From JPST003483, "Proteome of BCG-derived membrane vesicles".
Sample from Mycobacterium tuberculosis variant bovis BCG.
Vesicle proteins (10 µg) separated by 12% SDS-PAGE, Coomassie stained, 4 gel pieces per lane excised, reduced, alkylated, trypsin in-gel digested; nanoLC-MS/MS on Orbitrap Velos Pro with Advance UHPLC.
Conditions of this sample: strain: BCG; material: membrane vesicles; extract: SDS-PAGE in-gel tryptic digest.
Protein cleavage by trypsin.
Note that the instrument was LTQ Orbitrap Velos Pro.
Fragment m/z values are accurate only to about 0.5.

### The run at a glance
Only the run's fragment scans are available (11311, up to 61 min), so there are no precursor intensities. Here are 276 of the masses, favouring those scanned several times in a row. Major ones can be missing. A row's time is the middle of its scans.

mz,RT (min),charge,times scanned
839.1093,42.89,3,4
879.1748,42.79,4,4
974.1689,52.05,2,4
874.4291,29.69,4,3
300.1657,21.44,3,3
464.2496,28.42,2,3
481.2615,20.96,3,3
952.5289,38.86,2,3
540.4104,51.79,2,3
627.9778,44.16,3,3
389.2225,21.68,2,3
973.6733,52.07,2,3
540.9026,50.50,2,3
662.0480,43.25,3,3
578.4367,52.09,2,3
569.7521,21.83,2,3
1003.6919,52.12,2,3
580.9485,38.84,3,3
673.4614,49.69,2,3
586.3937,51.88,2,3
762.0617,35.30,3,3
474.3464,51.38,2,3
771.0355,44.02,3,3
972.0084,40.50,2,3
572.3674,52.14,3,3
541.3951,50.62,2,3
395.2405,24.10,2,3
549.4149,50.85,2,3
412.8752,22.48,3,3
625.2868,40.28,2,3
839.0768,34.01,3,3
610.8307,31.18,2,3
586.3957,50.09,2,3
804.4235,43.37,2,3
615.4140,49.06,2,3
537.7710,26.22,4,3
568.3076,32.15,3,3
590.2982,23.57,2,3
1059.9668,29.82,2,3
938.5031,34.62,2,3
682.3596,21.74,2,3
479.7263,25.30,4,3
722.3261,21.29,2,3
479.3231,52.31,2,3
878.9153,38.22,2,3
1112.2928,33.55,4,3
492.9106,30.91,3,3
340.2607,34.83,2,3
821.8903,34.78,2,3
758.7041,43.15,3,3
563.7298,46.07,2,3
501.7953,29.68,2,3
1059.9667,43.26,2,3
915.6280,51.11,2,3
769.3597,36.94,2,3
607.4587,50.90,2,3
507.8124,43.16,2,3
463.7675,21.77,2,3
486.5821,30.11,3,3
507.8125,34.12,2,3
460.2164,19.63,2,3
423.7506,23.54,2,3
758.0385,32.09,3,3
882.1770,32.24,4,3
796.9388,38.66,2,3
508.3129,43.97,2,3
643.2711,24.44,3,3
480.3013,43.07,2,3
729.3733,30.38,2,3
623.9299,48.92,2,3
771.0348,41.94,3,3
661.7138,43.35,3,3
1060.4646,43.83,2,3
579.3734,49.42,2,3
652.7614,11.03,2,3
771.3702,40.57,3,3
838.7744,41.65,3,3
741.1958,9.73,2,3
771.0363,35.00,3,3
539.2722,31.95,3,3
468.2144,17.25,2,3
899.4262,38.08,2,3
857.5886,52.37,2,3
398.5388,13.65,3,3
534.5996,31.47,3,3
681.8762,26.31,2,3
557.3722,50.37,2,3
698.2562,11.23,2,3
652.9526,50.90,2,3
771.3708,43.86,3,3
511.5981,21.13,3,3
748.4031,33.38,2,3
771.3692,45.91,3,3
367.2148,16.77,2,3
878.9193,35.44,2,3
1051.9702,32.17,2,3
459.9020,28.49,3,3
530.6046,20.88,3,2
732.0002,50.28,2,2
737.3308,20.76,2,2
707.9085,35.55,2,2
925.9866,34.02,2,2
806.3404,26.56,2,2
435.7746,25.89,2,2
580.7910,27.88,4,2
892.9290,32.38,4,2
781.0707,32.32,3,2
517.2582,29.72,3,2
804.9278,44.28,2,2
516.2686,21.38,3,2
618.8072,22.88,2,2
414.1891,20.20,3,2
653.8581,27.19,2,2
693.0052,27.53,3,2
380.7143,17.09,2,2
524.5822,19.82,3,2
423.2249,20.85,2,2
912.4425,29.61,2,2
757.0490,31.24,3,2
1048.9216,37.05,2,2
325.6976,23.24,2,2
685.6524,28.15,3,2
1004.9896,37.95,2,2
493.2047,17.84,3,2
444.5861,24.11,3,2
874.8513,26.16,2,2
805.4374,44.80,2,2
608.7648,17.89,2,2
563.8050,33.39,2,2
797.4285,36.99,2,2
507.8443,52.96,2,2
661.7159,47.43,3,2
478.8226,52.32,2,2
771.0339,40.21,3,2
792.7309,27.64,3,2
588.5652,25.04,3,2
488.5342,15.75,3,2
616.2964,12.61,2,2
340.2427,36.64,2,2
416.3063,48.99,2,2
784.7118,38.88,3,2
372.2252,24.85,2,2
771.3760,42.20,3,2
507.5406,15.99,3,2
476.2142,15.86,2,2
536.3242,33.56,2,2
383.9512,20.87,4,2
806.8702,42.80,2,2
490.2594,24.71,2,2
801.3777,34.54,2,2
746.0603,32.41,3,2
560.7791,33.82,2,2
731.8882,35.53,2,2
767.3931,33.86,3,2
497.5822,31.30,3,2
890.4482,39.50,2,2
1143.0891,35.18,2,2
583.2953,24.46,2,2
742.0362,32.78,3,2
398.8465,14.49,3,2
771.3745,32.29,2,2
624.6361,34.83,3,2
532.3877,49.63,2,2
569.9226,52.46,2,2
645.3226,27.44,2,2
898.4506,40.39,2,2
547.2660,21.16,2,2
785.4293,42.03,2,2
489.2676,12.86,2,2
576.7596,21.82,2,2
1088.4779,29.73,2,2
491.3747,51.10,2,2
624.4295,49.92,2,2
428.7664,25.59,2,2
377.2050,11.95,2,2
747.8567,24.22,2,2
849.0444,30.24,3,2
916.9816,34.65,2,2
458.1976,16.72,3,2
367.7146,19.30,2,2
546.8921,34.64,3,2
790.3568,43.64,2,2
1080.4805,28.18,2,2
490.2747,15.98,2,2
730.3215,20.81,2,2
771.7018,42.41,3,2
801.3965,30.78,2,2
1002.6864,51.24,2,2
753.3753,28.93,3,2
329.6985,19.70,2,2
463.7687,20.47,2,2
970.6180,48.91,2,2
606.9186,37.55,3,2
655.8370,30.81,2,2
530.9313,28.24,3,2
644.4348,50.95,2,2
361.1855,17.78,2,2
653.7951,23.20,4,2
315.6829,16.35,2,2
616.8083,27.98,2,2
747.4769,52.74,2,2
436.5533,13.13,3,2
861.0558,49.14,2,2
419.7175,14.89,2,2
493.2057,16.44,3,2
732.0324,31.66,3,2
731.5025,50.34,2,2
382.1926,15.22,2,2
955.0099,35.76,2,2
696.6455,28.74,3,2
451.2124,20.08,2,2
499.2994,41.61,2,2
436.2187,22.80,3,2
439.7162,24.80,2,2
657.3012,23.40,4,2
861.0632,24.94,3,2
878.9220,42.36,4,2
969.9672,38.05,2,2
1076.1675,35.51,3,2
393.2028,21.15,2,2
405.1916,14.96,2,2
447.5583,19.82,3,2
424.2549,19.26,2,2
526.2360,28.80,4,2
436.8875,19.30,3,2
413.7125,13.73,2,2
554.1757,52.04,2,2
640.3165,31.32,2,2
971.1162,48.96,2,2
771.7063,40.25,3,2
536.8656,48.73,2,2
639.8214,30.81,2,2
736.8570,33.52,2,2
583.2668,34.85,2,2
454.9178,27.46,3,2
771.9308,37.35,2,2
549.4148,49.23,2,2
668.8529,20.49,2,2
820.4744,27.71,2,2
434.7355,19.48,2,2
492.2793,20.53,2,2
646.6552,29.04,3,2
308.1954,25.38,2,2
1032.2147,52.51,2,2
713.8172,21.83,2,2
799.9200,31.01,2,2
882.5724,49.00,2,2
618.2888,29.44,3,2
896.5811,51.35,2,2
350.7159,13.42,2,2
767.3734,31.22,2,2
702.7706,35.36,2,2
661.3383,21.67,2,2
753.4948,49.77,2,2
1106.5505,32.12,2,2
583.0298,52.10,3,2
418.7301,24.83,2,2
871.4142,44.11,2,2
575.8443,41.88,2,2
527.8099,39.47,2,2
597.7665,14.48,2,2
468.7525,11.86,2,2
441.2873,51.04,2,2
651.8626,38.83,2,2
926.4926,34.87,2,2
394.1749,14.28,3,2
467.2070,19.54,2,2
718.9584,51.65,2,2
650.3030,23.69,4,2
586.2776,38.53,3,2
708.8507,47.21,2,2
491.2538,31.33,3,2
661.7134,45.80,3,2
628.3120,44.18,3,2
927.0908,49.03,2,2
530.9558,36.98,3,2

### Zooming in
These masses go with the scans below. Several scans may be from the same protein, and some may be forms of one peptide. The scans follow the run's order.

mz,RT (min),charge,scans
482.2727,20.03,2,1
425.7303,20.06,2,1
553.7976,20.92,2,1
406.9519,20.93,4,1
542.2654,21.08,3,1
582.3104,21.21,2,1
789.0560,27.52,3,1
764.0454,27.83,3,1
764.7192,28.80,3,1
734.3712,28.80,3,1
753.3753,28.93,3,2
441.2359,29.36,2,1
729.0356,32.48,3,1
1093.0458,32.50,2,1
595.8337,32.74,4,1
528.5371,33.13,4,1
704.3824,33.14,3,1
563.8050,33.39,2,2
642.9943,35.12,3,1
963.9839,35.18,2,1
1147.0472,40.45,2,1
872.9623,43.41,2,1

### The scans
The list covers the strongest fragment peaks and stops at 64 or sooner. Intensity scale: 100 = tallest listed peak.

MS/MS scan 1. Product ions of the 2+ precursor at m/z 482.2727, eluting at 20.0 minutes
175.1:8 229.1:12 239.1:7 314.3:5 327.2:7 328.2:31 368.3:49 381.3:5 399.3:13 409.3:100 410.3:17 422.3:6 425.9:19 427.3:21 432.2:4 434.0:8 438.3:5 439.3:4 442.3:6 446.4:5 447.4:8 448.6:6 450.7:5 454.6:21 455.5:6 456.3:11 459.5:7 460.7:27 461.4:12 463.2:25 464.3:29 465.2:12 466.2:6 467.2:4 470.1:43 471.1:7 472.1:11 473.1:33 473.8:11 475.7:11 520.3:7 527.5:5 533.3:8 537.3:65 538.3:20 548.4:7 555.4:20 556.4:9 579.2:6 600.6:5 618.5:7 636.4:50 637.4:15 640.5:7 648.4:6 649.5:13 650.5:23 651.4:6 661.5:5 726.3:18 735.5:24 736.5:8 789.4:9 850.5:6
Peak annotations: y3+ at 409.3, y4+ at 537.3, y5+ at 636.4, y6++ at 368.3, precursor-H2O++ at 473.1, b3+ at 328.2, y6+ at 735.5, b4+ at 427.3, b5+ at 555.4, y7++ at 425.9, y3+ 13C at 410.3, y5+ 13C at 637.4, a4+ at 399.3, b2+ at 229.1, b5+ 13C at 556.4, b7+ at 789.4, y6+ 13C at 736.5, y1+ at 175.1, y4-NH3+ at 520.3, y7+ at 850.5
Peptide call: IDVVQPHR
P(correct): 99%

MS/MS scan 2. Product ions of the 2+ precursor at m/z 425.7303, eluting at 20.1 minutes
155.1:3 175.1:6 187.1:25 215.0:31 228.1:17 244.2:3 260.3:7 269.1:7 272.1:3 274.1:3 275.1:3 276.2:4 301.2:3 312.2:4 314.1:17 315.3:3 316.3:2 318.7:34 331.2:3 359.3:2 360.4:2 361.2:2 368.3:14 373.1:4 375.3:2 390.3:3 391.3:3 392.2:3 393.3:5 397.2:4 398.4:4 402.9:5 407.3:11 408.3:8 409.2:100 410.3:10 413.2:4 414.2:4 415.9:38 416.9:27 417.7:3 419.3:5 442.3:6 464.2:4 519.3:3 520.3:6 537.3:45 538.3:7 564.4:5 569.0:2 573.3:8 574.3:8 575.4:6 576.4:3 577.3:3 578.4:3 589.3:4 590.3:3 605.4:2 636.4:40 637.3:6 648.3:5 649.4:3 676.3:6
Compared with scan 1, this peptide measures about 113.08 Da lighter. Shared peaks include that scan's y1+, y3+, y4+, y5+ and y6++. Shifted by that mass: that scan's b3+ to 215.0 (b2+ here), b4+ to 314.1 (b3+ here), b5+ to 442.3 (b4+ here), b7+ to 676.3 (b6+ here).
Peak annotations: y3+ at 409.2, y4+ at 537.3, y5+ at 636.4, y5++ at 318.7, b2+ at 215.0, a2+ at 187.1, b3+ at 314.1, y6++ at 368.3, y3+ 13C at 410.3, y4+ 13C at 538.3, y5+ 13C at 637.3, b6+ at 676.3, b4+ at 442.3, y1+ at 175.1, y4-NH3+ at 520.3, y2+ at 312.2
Peptide call: DVVQPHR
P(correct): 99%

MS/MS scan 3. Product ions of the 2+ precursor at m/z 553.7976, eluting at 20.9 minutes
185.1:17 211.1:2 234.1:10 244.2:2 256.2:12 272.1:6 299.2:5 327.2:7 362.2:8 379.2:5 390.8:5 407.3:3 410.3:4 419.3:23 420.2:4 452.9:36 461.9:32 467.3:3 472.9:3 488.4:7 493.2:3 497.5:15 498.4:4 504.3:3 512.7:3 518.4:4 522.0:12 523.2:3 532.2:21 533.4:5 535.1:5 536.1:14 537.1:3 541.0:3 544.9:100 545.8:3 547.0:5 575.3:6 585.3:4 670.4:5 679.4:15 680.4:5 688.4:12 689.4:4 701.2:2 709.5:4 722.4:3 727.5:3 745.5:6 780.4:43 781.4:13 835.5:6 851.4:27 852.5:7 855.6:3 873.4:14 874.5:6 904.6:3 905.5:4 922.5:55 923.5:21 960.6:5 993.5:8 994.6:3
Peak annotations: precursor-H2O++ at 544.9, y9+ at 922.5, y7+ at 780.4, y9-H2O++ at 452.9, y9++ at 461.9, y8+ at 851.4, y4+ at 419.3, y9+ 13C at 923.5, y5+ at 532.2, b2+ at 185.1, y6+ at 679.4, y10++ at 497.5, b9+ at 873.4, y7+ 13C at 781.4, b3+ at 256.2, b7+ at 688.4, y2+ at 234.1, y10+ at 993.5, y3+ at 362.2, y8+ 13C at 852.5, b4+ at 327.2, b8+ at 745.5, b9+ 13C at 874.5, b6+ at 575.3, a4+ at 299.2, y6+ 13C at 680.4, y7++ at 390.8, b10+ at 960.6, y5+ 13C at 533.4, b7-H2O+ at 670.4, b5-H2O+ at 410.3, y9-NH3+ at 905.5, b7+ 13C at 689.4, y4+ 13C at 420.2, y10+ 13C at 994.6, b8-H2O+ at 727.5
Peptide call: IAAATM[+15.9949]LGQSK
P(correct): 99%

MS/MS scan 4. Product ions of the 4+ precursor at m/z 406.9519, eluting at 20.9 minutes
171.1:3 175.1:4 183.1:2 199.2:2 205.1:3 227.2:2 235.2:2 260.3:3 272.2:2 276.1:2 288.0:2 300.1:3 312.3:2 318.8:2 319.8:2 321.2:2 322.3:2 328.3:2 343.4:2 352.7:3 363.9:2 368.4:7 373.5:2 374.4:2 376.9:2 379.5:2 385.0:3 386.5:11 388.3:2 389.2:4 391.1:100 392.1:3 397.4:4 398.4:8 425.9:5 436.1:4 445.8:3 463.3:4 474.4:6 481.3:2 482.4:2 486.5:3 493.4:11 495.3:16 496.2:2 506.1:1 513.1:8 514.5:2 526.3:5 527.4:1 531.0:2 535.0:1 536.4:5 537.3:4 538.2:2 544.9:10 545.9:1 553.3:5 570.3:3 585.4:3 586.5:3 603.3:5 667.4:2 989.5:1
Against scan 1, the neutral mass is about 661.25 Da heavier. Recurring here: that scan's y1+ and y7++. Moved by the same mass: that scan's b3+ to 989.5 (b9+ here).
Peak annotations: y3-H2O+ at 391.1, b9++ at 495.3, y13+++ at 493.4, b10++ at 544.9, y7++ at 425.9, y1+ at 175.1, y3-H2O+ 13C at 392.1, b8++ at 445.8, b2+ at 205.1, b7++ at 388.3, y2+ at 312.3, b9+ at 989.5
Peptide call: M[+15.9949]GDGERIDVVQPHR
P(correct): 99%

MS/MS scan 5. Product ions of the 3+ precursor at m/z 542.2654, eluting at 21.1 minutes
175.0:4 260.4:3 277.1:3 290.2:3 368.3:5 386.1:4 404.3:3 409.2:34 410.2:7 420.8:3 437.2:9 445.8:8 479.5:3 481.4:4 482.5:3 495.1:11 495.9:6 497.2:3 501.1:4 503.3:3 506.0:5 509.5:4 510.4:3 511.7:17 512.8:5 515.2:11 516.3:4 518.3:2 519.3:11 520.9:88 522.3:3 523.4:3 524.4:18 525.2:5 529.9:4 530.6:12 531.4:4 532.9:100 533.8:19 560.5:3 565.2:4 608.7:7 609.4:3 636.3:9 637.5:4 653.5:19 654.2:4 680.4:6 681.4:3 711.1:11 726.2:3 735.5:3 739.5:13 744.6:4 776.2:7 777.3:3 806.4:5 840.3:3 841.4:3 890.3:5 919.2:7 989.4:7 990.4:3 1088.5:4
The same neutral mass as scan 4, at another charge and at about the same time. Shared peaks include scan 4's b8++, b9+, b9++ and y1+.
Peak annotations: y3+ at 409.2, y11++ at 653.5, y13++ at 739.5, y4-H2O+ at 519.3, y12++ at 711.1, b9++ at 495.1, y5+ at 636.3, b8-NH3++ or b8-H2O++ at 437.2, b8++ at 445.8, y3+ 13C at 410.2, b11++ at 608.7, b9+ at 989.4, b8+ at 890.3, b10+ at 1088.5, y1+ at 175.0, y5+ 13C at 637.5, b9+ 13C at 990.4, y6+ at 735.5, y9++ at 560.5
Peptide call: M[+15.9949]GDGERIDVVQPHR
P(correct): 99%

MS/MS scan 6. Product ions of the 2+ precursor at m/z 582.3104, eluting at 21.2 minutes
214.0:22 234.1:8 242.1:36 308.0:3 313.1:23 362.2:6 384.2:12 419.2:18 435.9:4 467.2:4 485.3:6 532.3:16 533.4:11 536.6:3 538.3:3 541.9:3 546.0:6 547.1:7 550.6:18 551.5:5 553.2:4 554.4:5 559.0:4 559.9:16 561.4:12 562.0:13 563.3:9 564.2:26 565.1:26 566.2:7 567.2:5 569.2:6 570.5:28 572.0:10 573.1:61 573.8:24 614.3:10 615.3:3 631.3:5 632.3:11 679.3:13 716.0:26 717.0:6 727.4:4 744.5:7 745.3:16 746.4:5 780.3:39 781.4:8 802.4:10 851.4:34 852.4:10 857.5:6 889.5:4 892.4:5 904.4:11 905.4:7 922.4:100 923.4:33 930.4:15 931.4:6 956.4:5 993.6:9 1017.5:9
Relative to scan 3, the neutral mass is about 57.03 Da heavier. Shared peaks include scan 3's y2+, y3+, y4+, y5+, y6+, y7+, y8+ and y9+. Moved by the same mass: scan 3's b2+ to 242.1, b3+ to 313.1, b4+ to 384.2, b6+ to 632.3, b7+ to 745.3.
Peak annotations: y9+ at 922.4, precursor-H2O++ at 573.1, y7+ at 780.3, b2+ at 242.1, y8+ at 851.4, y9+ 13C at 923.4, b3+ at 313.1, a2+ at 214.0, y4+ at 419.2, b7+ at 745.3, y5+ at 532.3, b9+ at 930.4, y6+ at 679.3, b4+ at 384.2, b6+ at 632.3, y9-H2O+ at 904.4, b6-H2O+ at 614.3, y8+ 13C at 852.4, b8+ at 802.4, b10+ at 1017.5, y7+ 13C at 781.4, y2+ at 234.1, b5+ at 485.3, y3+ at 362.2, b9+ 13C at 931.4, b7+ 13C at 746.4, b5-H2O+ at 467.2, b7-H2O+ at 727.4, b6-H2O+ 13C at 615.3
Peptide call: [+57.0215]-IAAATM[+15.9949]LGQSK
P(correct): 85%

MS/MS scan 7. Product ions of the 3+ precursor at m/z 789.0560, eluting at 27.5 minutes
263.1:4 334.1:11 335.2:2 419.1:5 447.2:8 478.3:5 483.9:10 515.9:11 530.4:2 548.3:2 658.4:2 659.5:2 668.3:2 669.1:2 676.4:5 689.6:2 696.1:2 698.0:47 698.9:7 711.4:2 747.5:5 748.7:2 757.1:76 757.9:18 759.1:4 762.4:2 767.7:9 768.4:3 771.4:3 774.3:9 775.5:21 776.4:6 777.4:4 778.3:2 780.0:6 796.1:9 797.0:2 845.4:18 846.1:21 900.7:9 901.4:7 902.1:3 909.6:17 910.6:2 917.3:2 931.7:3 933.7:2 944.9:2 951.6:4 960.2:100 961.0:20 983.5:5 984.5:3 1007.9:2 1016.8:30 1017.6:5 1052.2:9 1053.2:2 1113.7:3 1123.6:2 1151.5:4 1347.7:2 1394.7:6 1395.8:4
Peak annotations: y17++ at 960.2, y12++ at 698.0, y18++ at 1016.8, b7+ at 775.5, y15++ at 845.4, y16++ at 909.6, b3+ at 334.1, y16-H2O++ at 900.7, y19++ at 1052.2, y14++ at 796.1, b4+ at 447.2, b7+ 13C at 776.4, y12+ at 1394.7, b6+ at 676.4, y8+ at 983.5, y4+ at 478.3, b2+ at 263.1, y12+ 13C at 1395.8, y8+ 13C at 984.5, b5+ at 548.3, b6-H2O+ at 658.4
Peptide call: M[+15.9949]DAITQVPVPANEPVH[+57.0215]DYAPK
P(correct): 60%
Competing matches: M[+15.9949]DAITQVPVPANEPVHD[+57.0215]YAPK (confidence 10%)
Same sequence; the site is what is uncertain.

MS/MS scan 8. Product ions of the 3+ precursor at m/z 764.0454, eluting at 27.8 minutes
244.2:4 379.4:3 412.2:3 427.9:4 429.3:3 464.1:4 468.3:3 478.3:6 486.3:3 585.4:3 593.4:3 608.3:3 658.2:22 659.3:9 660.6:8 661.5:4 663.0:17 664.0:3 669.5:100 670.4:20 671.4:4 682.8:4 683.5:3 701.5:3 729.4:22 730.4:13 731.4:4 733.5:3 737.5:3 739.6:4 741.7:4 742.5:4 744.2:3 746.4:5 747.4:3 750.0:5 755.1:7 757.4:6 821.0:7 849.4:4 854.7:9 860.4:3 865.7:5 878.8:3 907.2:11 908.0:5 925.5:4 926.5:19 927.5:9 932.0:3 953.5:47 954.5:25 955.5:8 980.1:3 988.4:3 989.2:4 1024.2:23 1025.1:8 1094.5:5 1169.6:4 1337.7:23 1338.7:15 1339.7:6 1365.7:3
Peak annotations: y12++ at 669.5, b9+ at 953.5, b9+ 13C at 954.5, y12+ at 1337.7, b19++ at 1024.2, a7+ at 729.4, b6+ at 658.2, y8+ at 926.5, y12+ 13C at 1338.7, y6+ at 730.4, b17++ at 907.2, b6+ 13C at 659.3, y8+ 13C at 927.5, b7+ at 757.4, y4+ at 478.3, a9+ at 925.5, y10+ at 1169.6, y2+ at 244.2, b16++ at 849.4, y5+ at 593.4, y10++ at 585.4, b4+ at 429.3
Peptide call: M[+15.9949]D[-18.0106]AITQVPVPANEPVHDYAPK
P(correct): 55%
Competing matches: M[+15.9949]DAIT[-18.0106]QVPVPANEPVHDYAPK (confidence 30%)
Same sequence; the site is what is uncertain.

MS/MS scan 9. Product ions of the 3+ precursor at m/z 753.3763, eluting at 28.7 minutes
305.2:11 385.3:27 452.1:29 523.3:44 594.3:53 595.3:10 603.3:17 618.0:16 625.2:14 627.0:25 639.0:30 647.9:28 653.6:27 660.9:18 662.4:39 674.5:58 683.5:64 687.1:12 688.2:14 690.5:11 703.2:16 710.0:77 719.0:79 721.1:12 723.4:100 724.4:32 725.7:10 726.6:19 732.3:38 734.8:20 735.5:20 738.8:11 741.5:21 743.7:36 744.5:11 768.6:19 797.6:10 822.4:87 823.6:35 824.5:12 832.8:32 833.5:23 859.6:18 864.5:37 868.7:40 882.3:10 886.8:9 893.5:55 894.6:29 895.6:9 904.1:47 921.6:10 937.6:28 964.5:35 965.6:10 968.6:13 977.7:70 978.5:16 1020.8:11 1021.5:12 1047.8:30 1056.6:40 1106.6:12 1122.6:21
Peak annotations: y7+ at 723.4, y8+ at 822.4, b15++ at 719.0, b20++ at 977.7, b14++ at 683.5, b14-H2O++ at 674.5, y9+ at 893.5, y6+ at 594.3, b19++ at 904.1, y5+ at 523.3, b18++ at 868.7, b22++ at 1056.6, y15++ at 743.7, y8+ 13C at 823.6, y10+ at 964.5, b17++ at 832.8, y7+ 13C at 724.4, b13-H2O++ at 639.0, y4+ at 452.1, y9+ 13C at 894.6, b13++ at 647.9, y19++ at 937.6, b4+ at 385.3, b16++ at 768.6, b18-H2O++ at 859.6, b20-H2O++ at 968.6, y12+ at 1106.6, y3+ at 305.2, y10+ 13C at 965.6, y6+ 13C at 595.3, y18++ at 886.8
Peptide call: LGTLTNATH[+57.0215]ADAAAAVEAAM[+15.9949]SAK
P(correct): 60%
Competing matches: LGTLTNATHAD[+57.0215]AAAAVEAAM[+15.9949]SAK (confidence 10%)
Same sequence; the site is what is uncertain.

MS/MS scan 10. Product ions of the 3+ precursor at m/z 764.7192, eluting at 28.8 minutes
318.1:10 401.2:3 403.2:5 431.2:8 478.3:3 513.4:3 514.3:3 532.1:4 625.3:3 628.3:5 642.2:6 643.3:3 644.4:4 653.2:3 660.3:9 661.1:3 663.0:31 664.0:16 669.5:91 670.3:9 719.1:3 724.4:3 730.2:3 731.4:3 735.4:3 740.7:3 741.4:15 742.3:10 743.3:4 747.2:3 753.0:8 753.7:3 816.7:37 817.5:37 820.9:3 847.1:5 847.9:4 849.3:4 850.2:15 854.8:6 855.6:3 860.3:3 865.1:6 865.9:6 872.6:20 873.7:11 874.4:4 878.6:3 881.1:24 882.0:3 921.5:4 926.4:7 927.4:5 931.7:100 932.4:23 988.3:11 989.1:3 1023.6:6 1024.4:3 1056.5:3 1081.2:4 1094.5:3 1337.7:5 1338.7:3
Peak annotations: y17++ at 931.7, y12++ at 669.5, y15++ at 816.7, y16++ at 881.1, b16++ at 850.2, b7-H2O+ at 741.4, y18++ at 988.3, b3+ at 318.1, b6+ at 660.3, b4+ at 431.2, y8+ at 926.4, y19++ at 1023.6, b6-H2O+ at 642.2, y12+ at 1337.7, y8+ 13C at 927.4, b5+ at 532.1, y20++ at 1081.2, y4+ at 478.3, b6+ 13C at 661.1, y13++ at 719.1, y12+ 13C at 1338.7, y6+ at 730.2
Peptide call: MDAITQVPVPANEPVHDYAPK
P(correct): 99%

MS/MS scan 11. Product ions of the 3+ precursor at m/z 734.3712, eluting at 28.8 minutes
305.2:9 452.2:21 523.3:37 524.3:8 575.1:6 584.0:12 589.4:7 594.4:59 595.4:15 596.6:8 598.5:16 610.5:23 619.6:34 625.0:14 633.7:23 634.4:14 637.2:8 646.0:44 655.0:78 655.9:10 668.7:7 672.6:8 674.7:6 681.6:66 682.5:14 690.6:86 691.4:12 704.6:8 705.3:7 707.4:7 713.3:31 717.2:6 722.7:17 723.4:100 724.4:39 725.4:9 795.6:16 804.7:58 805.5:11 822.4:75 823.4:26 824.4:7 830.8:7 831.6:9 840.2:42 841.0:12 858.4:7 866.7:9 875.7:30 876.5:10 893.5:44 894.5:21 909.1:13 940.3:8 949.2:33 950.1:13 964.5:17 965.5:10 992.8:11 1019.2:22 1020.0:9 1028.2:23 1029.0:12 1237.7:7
Peak annotations: y7+ at 723.4, b15++ at 690.6, b14++ at 655.0, y8+ at 822.4, b15-H2O++ at 681.6, y6+ at 594.4, b17++ at 804.7, y9+ at 893.5, b14-H2O++ at 646.0, b18++ at 840.2, y7+ 13C at 724.4, y5+ at 523.3, b13++ at 619.6, b20++ at 949.2, b19++ at 875.7, y8+ 13C at 823.4, b22++ at 1028.2, b13-H2O++ at 610.5, b22-H2O++ at 1019.2, y4+ at 452.2, y9+ 13C at 894.5, y10+ at 964.5, b17-H2O++ at 795.6, y6+ 13C at 595.4, y19++ at 909.1, b12++ at 584.0, b21++ at 992.8, b19-H2O++ at 866.7, y3+ at 305.2, y5+ 13C at 524.3, y18++ at 858.4, y7-H2O+ at 705.3, b13+ at 1237.7, b12-H2O++ at 575.1
Peptide call: LGTLTNATHADAAAAVEAAM[+15.9949]SAK
P(correct): 99%

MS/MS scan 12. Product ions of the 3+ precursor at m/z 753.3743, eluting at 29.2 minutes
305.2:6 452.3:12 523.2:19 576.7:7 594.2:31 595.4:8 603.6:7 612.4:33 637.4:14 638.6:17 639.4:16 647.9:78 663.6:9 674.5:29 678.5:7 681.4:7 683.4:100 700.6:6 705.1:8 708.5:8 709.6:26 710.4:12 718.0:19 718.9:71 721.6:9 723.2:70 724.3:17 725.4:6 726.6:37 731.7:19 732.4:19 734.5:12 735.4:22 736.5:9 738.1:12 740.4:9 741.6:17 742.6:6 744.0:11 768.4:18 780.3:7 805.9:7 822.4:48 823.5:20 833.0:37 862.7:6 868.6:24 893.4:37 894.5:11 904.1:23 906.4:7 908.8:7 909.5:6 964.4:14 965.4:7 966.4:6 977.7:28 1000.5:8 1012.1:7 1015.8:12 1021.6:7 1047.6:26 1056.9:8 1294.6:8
Compared with scan 11, this peptide measures about 57.01 Da heavier. The peaks in common include that scan's y4+, y5+, y6+, y7+, y8+, y9+, y10+ and y19++. Shifted by that mass, divided by the ion's charge: that scan's b12++ to 612.4, b13+ to 1294.6, b13++ to 647.9, b14++ to 683.4, b15++ to 718.9.
Peak annotations: b14++ at 683.4, b13++ at 647.9, b15++ at 718.9, y7+ at 723.2, y8+ at 822.4, b17++ at 833.0, y9+ at 893.4, b12++ at 612.4, y6+ at 594.2, b14-H2O++ at 674.5, b20++ at 977.7, b22-H2O++ at 1047.6, b18++ at 868.6, b19++ at 904.1, y8+ 13C at 823.5, y5+ at 523.2, b16++ at 768.4, y7+ 13C at 724.3, y10+ at 964.4, y4+ at 452.3, y21++ at 1015.8, y9+ 13C at 894.5, y6+ 13C at 595.4, b13+ at 1294.6, y19++ at 908.8, b11++ at 576.7, b21-H2O++ at 1012.1, y3+ at 305.2
Peptide call: [+57.0215]-LGTLTNATHADAAAAVEAAM[+15.9949]SAK
P(correct): 60%

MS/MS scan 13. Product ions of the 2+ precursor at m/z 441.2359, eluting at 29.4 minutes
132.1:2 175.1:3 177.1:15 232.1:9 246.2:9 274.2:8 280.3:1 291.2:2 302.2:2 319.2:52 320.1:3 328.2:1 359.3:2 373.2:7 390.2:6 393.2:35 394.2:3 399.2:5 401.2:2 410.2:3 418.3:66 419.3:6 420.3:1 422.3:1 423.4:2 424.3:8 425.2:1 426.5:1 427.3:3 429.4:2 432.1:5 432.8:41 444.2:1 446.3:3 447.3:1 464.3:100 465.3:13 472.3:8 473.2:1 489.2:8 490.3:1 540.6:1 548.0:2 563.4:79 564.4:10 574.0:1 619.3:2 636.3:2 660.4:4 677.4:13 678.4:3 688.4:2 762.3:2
Peak annotations: y4+ at 464.3, y5+ at 563.4, b3+ at 418.3, b2+ at 319.2, y3+ at 393.2, a1+ at 177.1, y4+ 13C at 465.3, y6+ at 677.4, y5+ 13C at 564.4, y2+ at 246.2, b4-NH3+ at 472.3, b4+ at 489.2, a3+ at 390.2, b3+ 13C at 419.3, y6-NH3+ at 660.4, y6+ 13C at 678.4, y3+ 13C at 394.2, y4-H2O+ at 446.3, y1+ at 175.1, b5+ at 636.3, b4-NH3+ 13C at 473.2, b4+ 13C at 490.3
Peptide call: [+57.0215]-FNVAFAR
P(correct): 85%

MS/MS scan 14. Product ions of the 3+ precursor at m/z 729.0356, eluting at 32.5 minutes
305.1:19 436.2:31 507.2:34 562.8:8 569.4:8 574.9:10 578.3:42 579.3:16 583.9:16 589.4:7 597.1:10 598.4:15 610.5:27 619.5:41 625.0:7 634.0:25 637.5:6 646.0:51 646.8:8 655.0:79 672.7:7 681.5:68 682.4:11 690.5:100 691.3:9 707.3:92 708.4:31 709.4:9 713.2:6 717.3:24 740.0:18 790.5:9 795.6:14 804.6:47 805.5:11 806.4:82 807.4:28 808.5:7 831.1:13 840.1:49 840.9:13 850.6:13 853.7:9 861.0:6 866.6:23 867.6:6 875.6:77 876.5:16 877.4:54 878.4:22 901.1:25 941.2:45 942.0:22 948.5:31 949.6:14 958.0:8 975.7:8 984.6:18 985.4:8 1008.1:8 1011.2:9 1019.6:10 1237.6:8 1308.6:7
Against scan 11, the neutral mass is about 16.01 Da lighter. Recurring here: scan 11's b13+, b13++, b14++, b15++, b17++, b18++, b19++ and y3+. Shifted by that mass, divided by the ion's charge: scan 11's b20++ to 941.2, b21++ to 984.6, y4+ to 436.2, y5+ to 507.2, y6+ to 578.3.
Peak annotations: b15++ at 690.5, y7+ at 707.3, y8+ at 806.4, b14++ at 655.0, b19++ at 875.6, b15-H2O++ at 681.5, y9+ at 877.4, b14-H2O++ at 646.0, b18++ at 840.1, b17++ at 804.6, b20++ at 941.2, y6+ at 578.3, b13++ at 619.5, y5+ at 507.2, y4+ at 436.2, y10+ at 948.5, y7+ 13C at 708.4, y8+ 13C at 807.4, b13-H2O++ at 610.5, y19++ at 901.1, b19-H2O++ at 866.6, y9+ 13C at 878.4, y3+ at 305.1, b21++ at 984.6, b16++ at 740.0, b12++ at 583.9, y6+ 13C at 579.3, b17-H2O++ at 795.6, y10+ 13C at 949.6, y18++ at 850.6, b18-H2O++ at 831.1, y11+ at 1019.6, b12-H2O++ at 574.9, b22-H2O++ at 1011.2, b13+ at 1237.6, b21-H2O++ at 975.7, y21++ at 1008.1, y21+++ at 672.7, b14+ at 1308.6
Peptide call: LGTLTNATHADAAAAVEAAMSAK
P(correct): 99%

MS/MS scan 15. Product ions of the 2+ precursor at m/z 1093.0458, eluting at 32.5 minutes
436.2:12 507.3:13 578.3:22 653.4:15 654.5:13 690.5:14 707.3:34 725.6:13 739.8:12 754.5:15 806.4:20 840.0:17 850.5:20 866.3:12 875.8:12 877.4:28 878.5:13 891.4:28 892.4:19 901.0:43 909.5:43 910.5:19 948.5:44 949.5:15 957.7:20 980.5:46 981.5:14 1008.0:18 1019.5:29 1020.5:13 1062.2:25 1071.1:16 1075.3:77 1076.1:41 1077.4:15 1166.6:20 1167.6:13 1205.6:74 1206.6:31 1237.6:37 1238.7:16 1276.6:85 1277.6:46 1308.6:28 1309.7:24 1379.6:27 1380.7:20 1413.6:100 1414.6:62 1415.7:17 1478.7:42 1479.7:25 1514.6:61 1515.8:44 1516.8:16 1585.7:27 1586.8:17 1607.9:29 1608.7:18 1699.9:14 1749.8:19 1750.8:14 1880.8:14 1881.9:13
The same neutral mass as scan 14, at another charge and at about the same time. Recurring here: scan 14's y7+, y8+, y9+, y10+, y11+, y18++, y19++ and y21++.
Peak annotations: y15+ at 1413.6, y14+ at 1276.6, y13+ at 1205.6, y15+ 13C at 1414.6, y16+ at 1514.6, y14+ 13C at 1277.6, b10+ at 980.5, y16+ 13C at 1515.8, y10+ at 948.5, y19++ at 901.0, b9+ at 909.5, b16+ at 1478.7, b13+ at 1237.6, y7+ at 707.3, y13+ 13C at 1206.6, y11+ at 1019.5, b17+ at 1607.9, b9-H2O+ at 891.4, b14+ at 1308.6, y9+ at 877.4, y17+ at 1585.7, b15+ at 1379.6, b16+ 13C at 1479.7, b14+ 13C at 1309.7, y6+ at 578.3, y8+ at 806.4, y18++ at 850.5, b12+ at 1166.6, b15+ 13C at 1380.7, b9+ 13C at 910.5, b19+ at 1749.8, y21++ at 1008.0, b17+ 13C at 1608.7, b18++ at 840.0, y17+ 13C at 1586.8, b13+ 13C at 1238.7, b11-H2O+ at 1077.4, b7-H2O+ at 653.4, y10+ 13C at 949.5, b8-H2O+ at 754.5, b10+ 13C at 981.5, b19+ 13C at 1750.8, y18+ at 1699.9, b20+ at 1880.8, b15++ at 690.5, y9+ 13C at 878.5, b12+ 13C at 1167.6, b20+ 13C at 1881.9, y5+ at 507.3, y11+ 13C at 1020.5, b16++ at 739.8, y4+ at 436.2
Peptide call: LGTLTNATHADAAAAVEAAMSAK
P(correct): 99%

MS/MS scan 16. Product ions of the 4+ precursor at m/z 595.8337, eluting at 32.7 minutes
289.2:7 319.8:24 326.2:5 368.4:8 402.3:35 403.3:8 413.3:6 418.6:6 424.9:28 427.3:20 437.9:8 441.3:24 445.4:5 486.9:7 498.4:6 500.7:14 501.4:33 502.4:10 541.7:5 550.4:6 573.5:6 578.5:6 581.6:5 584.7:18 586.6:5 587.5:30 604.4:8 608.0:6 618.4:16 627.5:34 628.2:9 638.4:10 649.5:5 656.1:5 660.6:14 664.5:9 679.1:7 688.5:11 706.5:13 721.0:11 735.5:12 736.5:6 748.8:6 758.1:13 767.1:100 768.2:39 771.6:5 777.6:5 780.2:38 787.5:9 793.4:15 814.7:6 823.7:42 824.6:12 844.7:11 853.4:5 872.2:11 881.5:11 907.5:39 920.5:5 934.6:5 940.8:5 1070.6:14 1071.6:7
Peak annotations: b14++ at 767.1, b15++ at 823.7, y4+ at 402.3, b17+++ at 627.5, y5+ at 501.4, y11++ at 587.5, y8++ at 424.9, y6++ at 319.8, b10+ at 1070.6, b18+++ at 660.6, b14-H2O++ at 758.1, y7+ at 735.5, b16++ at 872.2, y6+ at 638.4, y5+ 13C at 502.4, y7++ at 368.4, y12+++ at 437.9, b11++ at 604.4, y4+ 13C at 403.3, y3+ at 289.2, b10+ 13C at 1071.6, y7+ 13C at 736.5, b7+ at 771.6, y12++ at 656.1
Peptide call: LRTELASLADHPIDLPHVIGGR
P(correct): 99%

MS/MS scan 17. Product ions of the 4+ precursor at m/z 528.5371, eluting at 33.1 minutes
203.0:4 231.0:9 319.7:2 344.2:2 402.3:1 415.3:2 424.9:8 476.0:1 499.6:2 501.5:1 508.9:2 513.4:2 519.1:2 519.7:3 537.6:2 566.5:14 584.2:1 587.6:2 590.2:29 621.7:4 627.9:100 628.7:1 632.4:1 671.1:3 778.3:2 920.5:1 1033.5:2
Compared with scan 16, the neutral mass is about 269.19 Da lighter. Recurring here: scan 16's y4+, y8++ and y11++.
Peak annotations: y18+++ at 627.9, y17+++ at 590.2, y16+++ or b11-NH3++ at 566.5, b2+ at 231.0, y8++ at 424.9, a2+ at 203.0, y19+++ at 671.1, y11++ at 587.6, y14+++ at 499.6, b3+ at 344.2, b4+ at 415.3, y4+ at 402.3
Peptide call: TELASLADHPIDLPHVIGGR
P(correct): 99%

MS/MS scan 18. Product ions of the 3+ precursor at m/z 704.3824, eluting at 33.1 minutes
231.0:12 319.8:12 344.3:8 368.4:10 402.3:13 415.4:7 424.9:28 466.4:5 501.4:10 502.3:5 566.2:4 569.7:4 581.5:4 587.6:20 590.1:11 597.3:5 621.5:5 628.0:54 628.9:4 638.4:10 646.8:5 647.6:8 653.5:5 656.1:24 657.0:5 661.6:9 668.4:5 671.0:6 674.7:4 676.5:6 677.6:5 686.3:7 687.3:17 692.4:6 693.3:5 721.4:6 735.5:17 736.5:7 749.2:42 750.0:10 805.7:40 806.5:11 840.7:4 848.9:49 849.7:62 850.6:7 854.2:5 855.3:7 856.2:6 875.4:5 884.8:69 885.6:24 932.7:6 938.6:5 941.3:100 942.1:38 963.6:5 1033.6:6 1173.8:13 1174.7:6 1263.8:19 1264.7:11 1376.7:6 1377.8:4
Same neutral mass as scan 17, at another charge and at about the same time. Shared peaks include scan 17's b2+, b3+, b4+, y4+, y8++, y11++, y17+++ and y18+++.
Peak annotations: y18++ at 941.3, y17++ at 884.8, y18+++ at 628.0, y16++ at 848.9, y14++ at 749.2, y15++ at 805.7, y8++ at 424.9, y12++ at 656.1, y11++ at 587.6, b12+ at 1263.8, y7+ at 735.5, y4+ at 402.3, y11+ at 1173.8, b2+ at 231.0, y6++ at 319.8, y17+++ at 590.1, b12+ 13C at 1264.7, y5+ at 501.4, y6+ at 638.4, y7++ at 368.4, b3+ at 344.3, y7+ 13C at 736.5, b4+ at 415.4, b7+ at 686.3, y11+ 13C at 1174.7, b13+ at 1376.7, b9+ at 938.6, b7-H2O+ at 668.4, b6-H2O+ at 597.3, y9+ at 963.6, b13+ 13C at 1377.8
Peptide call: TELASLADHPIDLPHVIGGR
P(correct): 99%

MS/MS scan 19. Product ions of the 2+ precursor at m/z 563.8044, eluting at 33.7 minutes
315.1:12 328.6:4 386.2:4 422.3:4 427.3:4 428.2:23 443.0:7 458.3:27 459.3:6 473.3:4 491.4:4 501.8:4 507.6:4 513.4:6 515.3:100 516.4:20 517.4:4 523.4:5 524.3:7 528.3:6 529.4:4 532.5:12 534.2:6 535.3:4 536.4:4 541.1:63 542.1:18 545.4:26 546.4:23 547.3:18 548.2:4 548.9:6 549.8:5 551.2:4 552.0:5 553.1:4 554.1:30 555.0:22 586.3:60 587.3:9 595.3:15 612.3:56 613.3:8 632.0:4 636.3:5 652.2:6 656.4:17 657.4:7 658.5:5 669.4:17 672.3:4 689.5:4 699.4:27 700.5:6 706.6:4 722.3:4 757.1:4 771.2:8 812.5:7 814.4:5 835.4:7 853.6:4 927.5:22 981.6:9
Peak annotations: y4+ at 515.3, b5+ at 541.1, y5+ at 586.3, b6+ at 612.3, y6+ at 699.4, y3+ at 458.3, b4+ at 428.2, y8+ at 927.5, y4+ 13C at 516.4, b5+ 13C at 542.1, b7+ at 669.4, b3+ at 315.1, y5+ 13C at 587.3, b6+ 13C at 613.3, y7+ at 812.5, y3+ 13C at 459.3, y6+ 13C at 700.5
Peptide call: [+57.0215]-AADLLAGPWR
P(correct): 65%

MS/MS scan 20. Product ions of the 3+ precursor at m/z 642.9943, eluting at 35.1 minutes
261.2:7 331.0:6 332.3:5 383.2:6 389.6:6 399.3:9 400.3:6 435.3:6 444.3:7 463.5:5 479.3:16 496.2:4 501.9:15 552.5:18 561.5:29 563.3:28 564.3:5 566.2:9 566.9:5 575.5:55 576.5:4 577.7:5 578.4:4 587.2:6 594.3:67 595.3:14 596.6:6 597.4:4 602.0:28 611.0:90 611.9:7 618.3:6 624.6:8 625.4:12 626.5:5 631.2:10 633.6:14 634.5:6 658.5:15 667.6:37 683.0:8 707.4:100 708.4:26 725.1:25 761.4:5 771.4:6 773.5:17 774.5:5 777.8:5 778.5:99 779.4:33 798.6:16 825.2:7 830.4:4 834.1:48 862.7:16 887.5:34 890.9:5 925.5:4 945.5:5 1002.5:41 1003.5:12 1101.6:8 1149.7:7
Peak annotations: y7+ at 707.4, y8+ at 778.5, b12++ at 611.0, y6+ at 594.3, b11++ at 575.5, b16++ at 834.1, b10+ at 1002.5, b13++ at 667.6, y8+ 13C at 779.4, b12-H2O++ at 602.0, b5+ at 563.3, y7+ 13C at 708.4, b14++ at 725.1, b7+ at 773.5, y5+ at 479.3, b17++ or y17-H2O++ at 862.7, b15++ at 798.6, b13-H2O++ at 658.5, b10++ at 501.9, y6+ 13C at 595.3, y13-H2O++ at 625.4, b10+ 13C at 1003.5, y14++ at 683.0, y3+ at 261.2, b11+ at 1149.7, b4+ at 400.3, b4-NH3+ at 383.2, b7+ 13C at 774.5, b9+ at 945.5, y12++ at 577.7, y4+ at 332.3, y8-NH3+ at 761.4, b5+ 13C at 564.3, y9+ at 925.5, b8+ at 830.4
Peptide call: KGDVYPIGDGFALDFAGGK
P(correct): 99%

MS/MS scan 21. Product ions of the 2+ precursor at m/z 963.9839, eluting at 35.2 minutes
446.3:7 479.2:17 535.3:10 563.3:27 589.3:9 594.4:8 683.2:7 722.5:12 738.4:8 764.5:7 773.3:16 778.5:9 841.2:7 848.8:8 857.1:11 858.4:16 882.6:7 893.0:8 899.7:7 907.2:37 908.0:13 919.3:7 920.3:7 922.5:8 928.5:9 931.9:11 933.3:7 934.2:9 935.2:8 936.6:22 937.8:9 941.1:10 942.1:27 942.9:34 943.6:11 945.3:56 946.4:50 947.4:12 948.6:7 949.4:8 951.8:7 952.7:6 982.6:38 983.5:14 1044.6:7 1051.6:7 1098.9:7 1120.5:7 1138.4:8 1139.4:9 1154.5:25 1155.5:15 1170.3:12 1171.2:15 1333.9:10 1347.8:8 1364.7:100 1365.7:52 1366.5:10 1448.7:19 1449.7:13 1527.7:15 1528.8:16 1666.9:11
The same neutral mass as scan 20, in a different charge state and at about the same time. The peaks in common include scan 20's b5+, b7+, b9+, y5+, y6+ and y8+.
Peak annotations: y14+ at 1364.7, b9+ at 945.3, y14+ 13C at 1365.7, y10+ at 982.6, b5+ at 563.3, y12+ at 1154.5, b14+ at 1448.7, y5+ at 479.2, b7+ at 773.3, y15+ 13C at 1528.8, y15+ at 1527.7, y12+ 13C at 1155.5, y10+ 13C at 983.5, b14+ 13C at 1449.7, b16+ at 1666.9, a5+ at 535.3, b9-NH3+ at 928.5, y8+ at 778.5, y6+ at 594.4, y14-NH3+ at 1347.8, y15++ at 764.5
Peptide call: KGDVYPIGDGFALDFAGGK
P(correct): 99%

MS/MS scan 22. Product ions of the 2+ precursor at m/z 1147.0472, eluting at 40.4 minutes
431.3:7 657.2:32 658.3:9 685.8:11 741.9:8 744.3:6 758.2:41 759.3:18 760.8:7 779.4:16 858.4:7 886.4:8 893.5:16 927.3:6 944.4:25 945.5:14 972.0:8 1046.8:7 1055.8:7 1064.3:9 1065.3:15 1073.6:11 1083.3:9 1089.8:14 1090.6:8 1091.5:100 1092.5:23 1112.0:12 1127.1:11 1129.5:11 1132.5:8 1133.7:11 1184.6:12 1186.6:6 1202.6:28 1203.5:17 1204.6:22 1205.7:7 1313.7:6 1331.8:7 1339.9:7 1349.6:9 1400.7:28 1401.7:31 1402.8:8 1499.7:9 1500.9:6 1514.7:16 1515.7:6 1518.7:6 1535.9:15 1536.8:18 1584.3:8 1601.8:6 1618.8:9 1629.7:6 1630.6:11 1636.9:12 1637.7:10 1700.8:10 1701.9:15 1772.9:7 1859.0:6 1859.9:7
Peak annotations: y9+ at 1091.5, y7+ at 758.2, y6+ at 657.2, b12+ at 1202.6, y12+ at 1400.7, y8+ at 944.4, y9+ 13C at 1092.5, y10+ at 1204.6, y7+ 13C at 759.3, b12+ 13C at 1203.5, b9+ at 893.5, y13+ at 1514.7, b8+ at 779.4, b14+ at 1535.9, y8+ 13C at 945.5, b11+ at 1089.8, b12-H2O+ at 1184.6, b15+ at 1636.9, y9-H2O+ at 1073.6, y15+ at 1700.8, y6+ 13C at 658.3, b15-H2O+ at 1618.8, b13+ at 1349.6, b11+ 13C at 1090.6, y16++ at 886.4, b13-H2O+ at 1331.8, y17+ 13C at 1859.9, y10+ 13C at 1205.7, y4+ at 431.3, y10-H2O+ at 1186.6, y8-NH3+ at 927.3, b14-NH3+ at 1518.7, y13+ 13C at 1515.7, y17+ at 1859.0, y14+ at 1629.7
Peptide call: VSTFSAADNPVIFWTPEHGAF
P(correct): 99%

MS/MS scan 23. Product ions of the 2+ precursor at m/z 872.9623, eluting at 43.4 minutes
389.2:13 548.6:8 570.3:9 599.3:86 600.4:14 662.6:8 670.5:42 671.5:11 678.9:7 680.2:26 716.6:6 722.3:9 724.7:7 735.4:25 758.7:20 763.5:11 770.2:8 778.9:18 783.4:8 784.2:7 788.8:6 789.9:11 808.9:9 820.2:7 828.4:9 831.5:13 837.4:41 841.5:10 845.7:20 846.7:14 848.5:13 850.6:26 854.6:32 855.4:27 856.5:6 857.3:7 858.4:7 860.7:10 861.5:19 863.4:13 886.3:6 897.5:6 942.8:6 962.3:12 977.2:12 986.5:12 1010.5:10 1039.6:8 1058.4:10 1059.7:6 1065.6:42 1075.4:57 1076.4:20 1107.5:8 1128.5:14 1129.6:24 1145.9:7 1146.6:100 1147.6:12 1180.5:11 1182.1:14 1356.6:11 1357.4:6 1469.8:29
Peak annotations: b11+ at 1146.6, y6+ at 599.3, b10+ at 1075.4, y7+ at 670.5, y11+ at 1065.6, b14+ at 1469.8, b6+ at 680.2, b11-NH3+ at 1129.6, b10+ 13C at 1076.4, y6+ 13C at 600.4, b11-H2O+ at 1128.5, b8-NH3+ at 831.5, b8+ at 848.5, y4+ at 389.2, b11+ 13C at 1147.6, b9+ at 962.3, y12+ at 1180.5, y7+ 13C at 671.5, b13+ at 1356.6, b10-NH3+ at 1058.4, y8+ at 783.4, y9+ at 897.5
Peptide call: NTFTTDPANLAPLLSGL
P(correct): 99%

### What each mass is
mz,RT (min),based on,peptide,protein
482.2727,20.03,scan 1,IDVVQPHR,rocA
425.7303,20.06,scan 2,DVVQPHR,rocA
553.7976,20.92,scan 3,IAAATM[+15.9949]LGQSK,rocA
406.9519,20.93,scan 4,M[+15.9949]GDGERIDVVQPHR,rocA
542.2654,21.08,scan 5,M[+15.9949]GDGERIDVVQPHR,rocA
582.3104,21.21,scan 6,[+57.0215]-IAAATM[+15.9949]LGQSK,rocA
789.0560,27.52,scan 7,M[+15.9949]DAITQVPVPANEPVH[+57.0215]DYAPK (uncertain),"rocA, if the peptide is right"
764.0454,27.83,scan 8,M[+15.9949]D[-18.0106]AITQVPVPANEPVHDYAPK (site uncertain),rocA
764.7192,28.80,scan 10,MDAITQVPVPANEPVHDYAPK,rocA
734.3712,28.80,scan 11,LGTLTNATHADAAAAVEAAM[+15.9949]SAK,rocA
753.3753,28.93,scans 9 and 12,LGTLTNATH[+57.0215]ADAAAAVEAAM[+15.9949]SAK (uncertain),"rocA, if the peptide is right"
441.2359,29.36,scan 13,[+57.0215]-FNVAFAR,rocA
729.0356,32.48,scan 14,LGTLTNATHADAAAAVEAAMSAK,rocA
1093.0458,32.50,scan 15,LGTLTNATHADAAAAVEAAMSAK,rocA
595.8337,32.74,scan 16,LRTELASLADHPIDLPHVIGGR,rocA
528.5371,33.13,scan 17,TELASLADHPIDLPHVIGGR,rocA
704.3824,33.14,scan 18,TELASLADHPIDLPHVIGGR,rocA
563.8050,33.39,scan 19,[+57.0215]-AADLLAGPWR (uncertain),"rocA, if the peptide is right"
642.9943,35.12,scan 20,KGDVYPIGDGFALDFAGGK,Transmembrane alanine and glycine rich protein (A0A655IQZ8)
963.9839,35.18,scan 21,KGDVYPIGDGFALDFAGGK,Transmembrane alanine and glycine rich protein (A0A655IQZ8)
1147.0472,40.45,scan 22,VSTFSAADNPVIFWTPEHGAF,Transmembrane alanine and glycine rich protein (A0A655IQZ8)
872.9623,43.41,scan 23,NTFTTDPANLAPLLSGL,Transmembrane alanine and glycine rich protein (A0A655IQZ8)

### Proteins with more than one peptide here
- Scans 1, 2, 3, 4, 5, 6, 8, 10, 11, 13, 14, 15, 16, 17 and 18: 9 peptides of L-glutamate gamma-semialdehyde dehydrogenase (rocA, O50443). These scans cover residues 1-21, 28-49, 52-65, 70-92, 122-132 and 151-157 of its 543 residues. Scans 7, 9, 12 and 19 may belong here too.
- Scans 20, 21, 22 and 23: 3 peptides of Transmembrane alanine and glycine rich protein (ERS007720_01611, A0A655IQZ8). These scans cover residues 63-81, 130-150 and 382-398 of its 699 residues.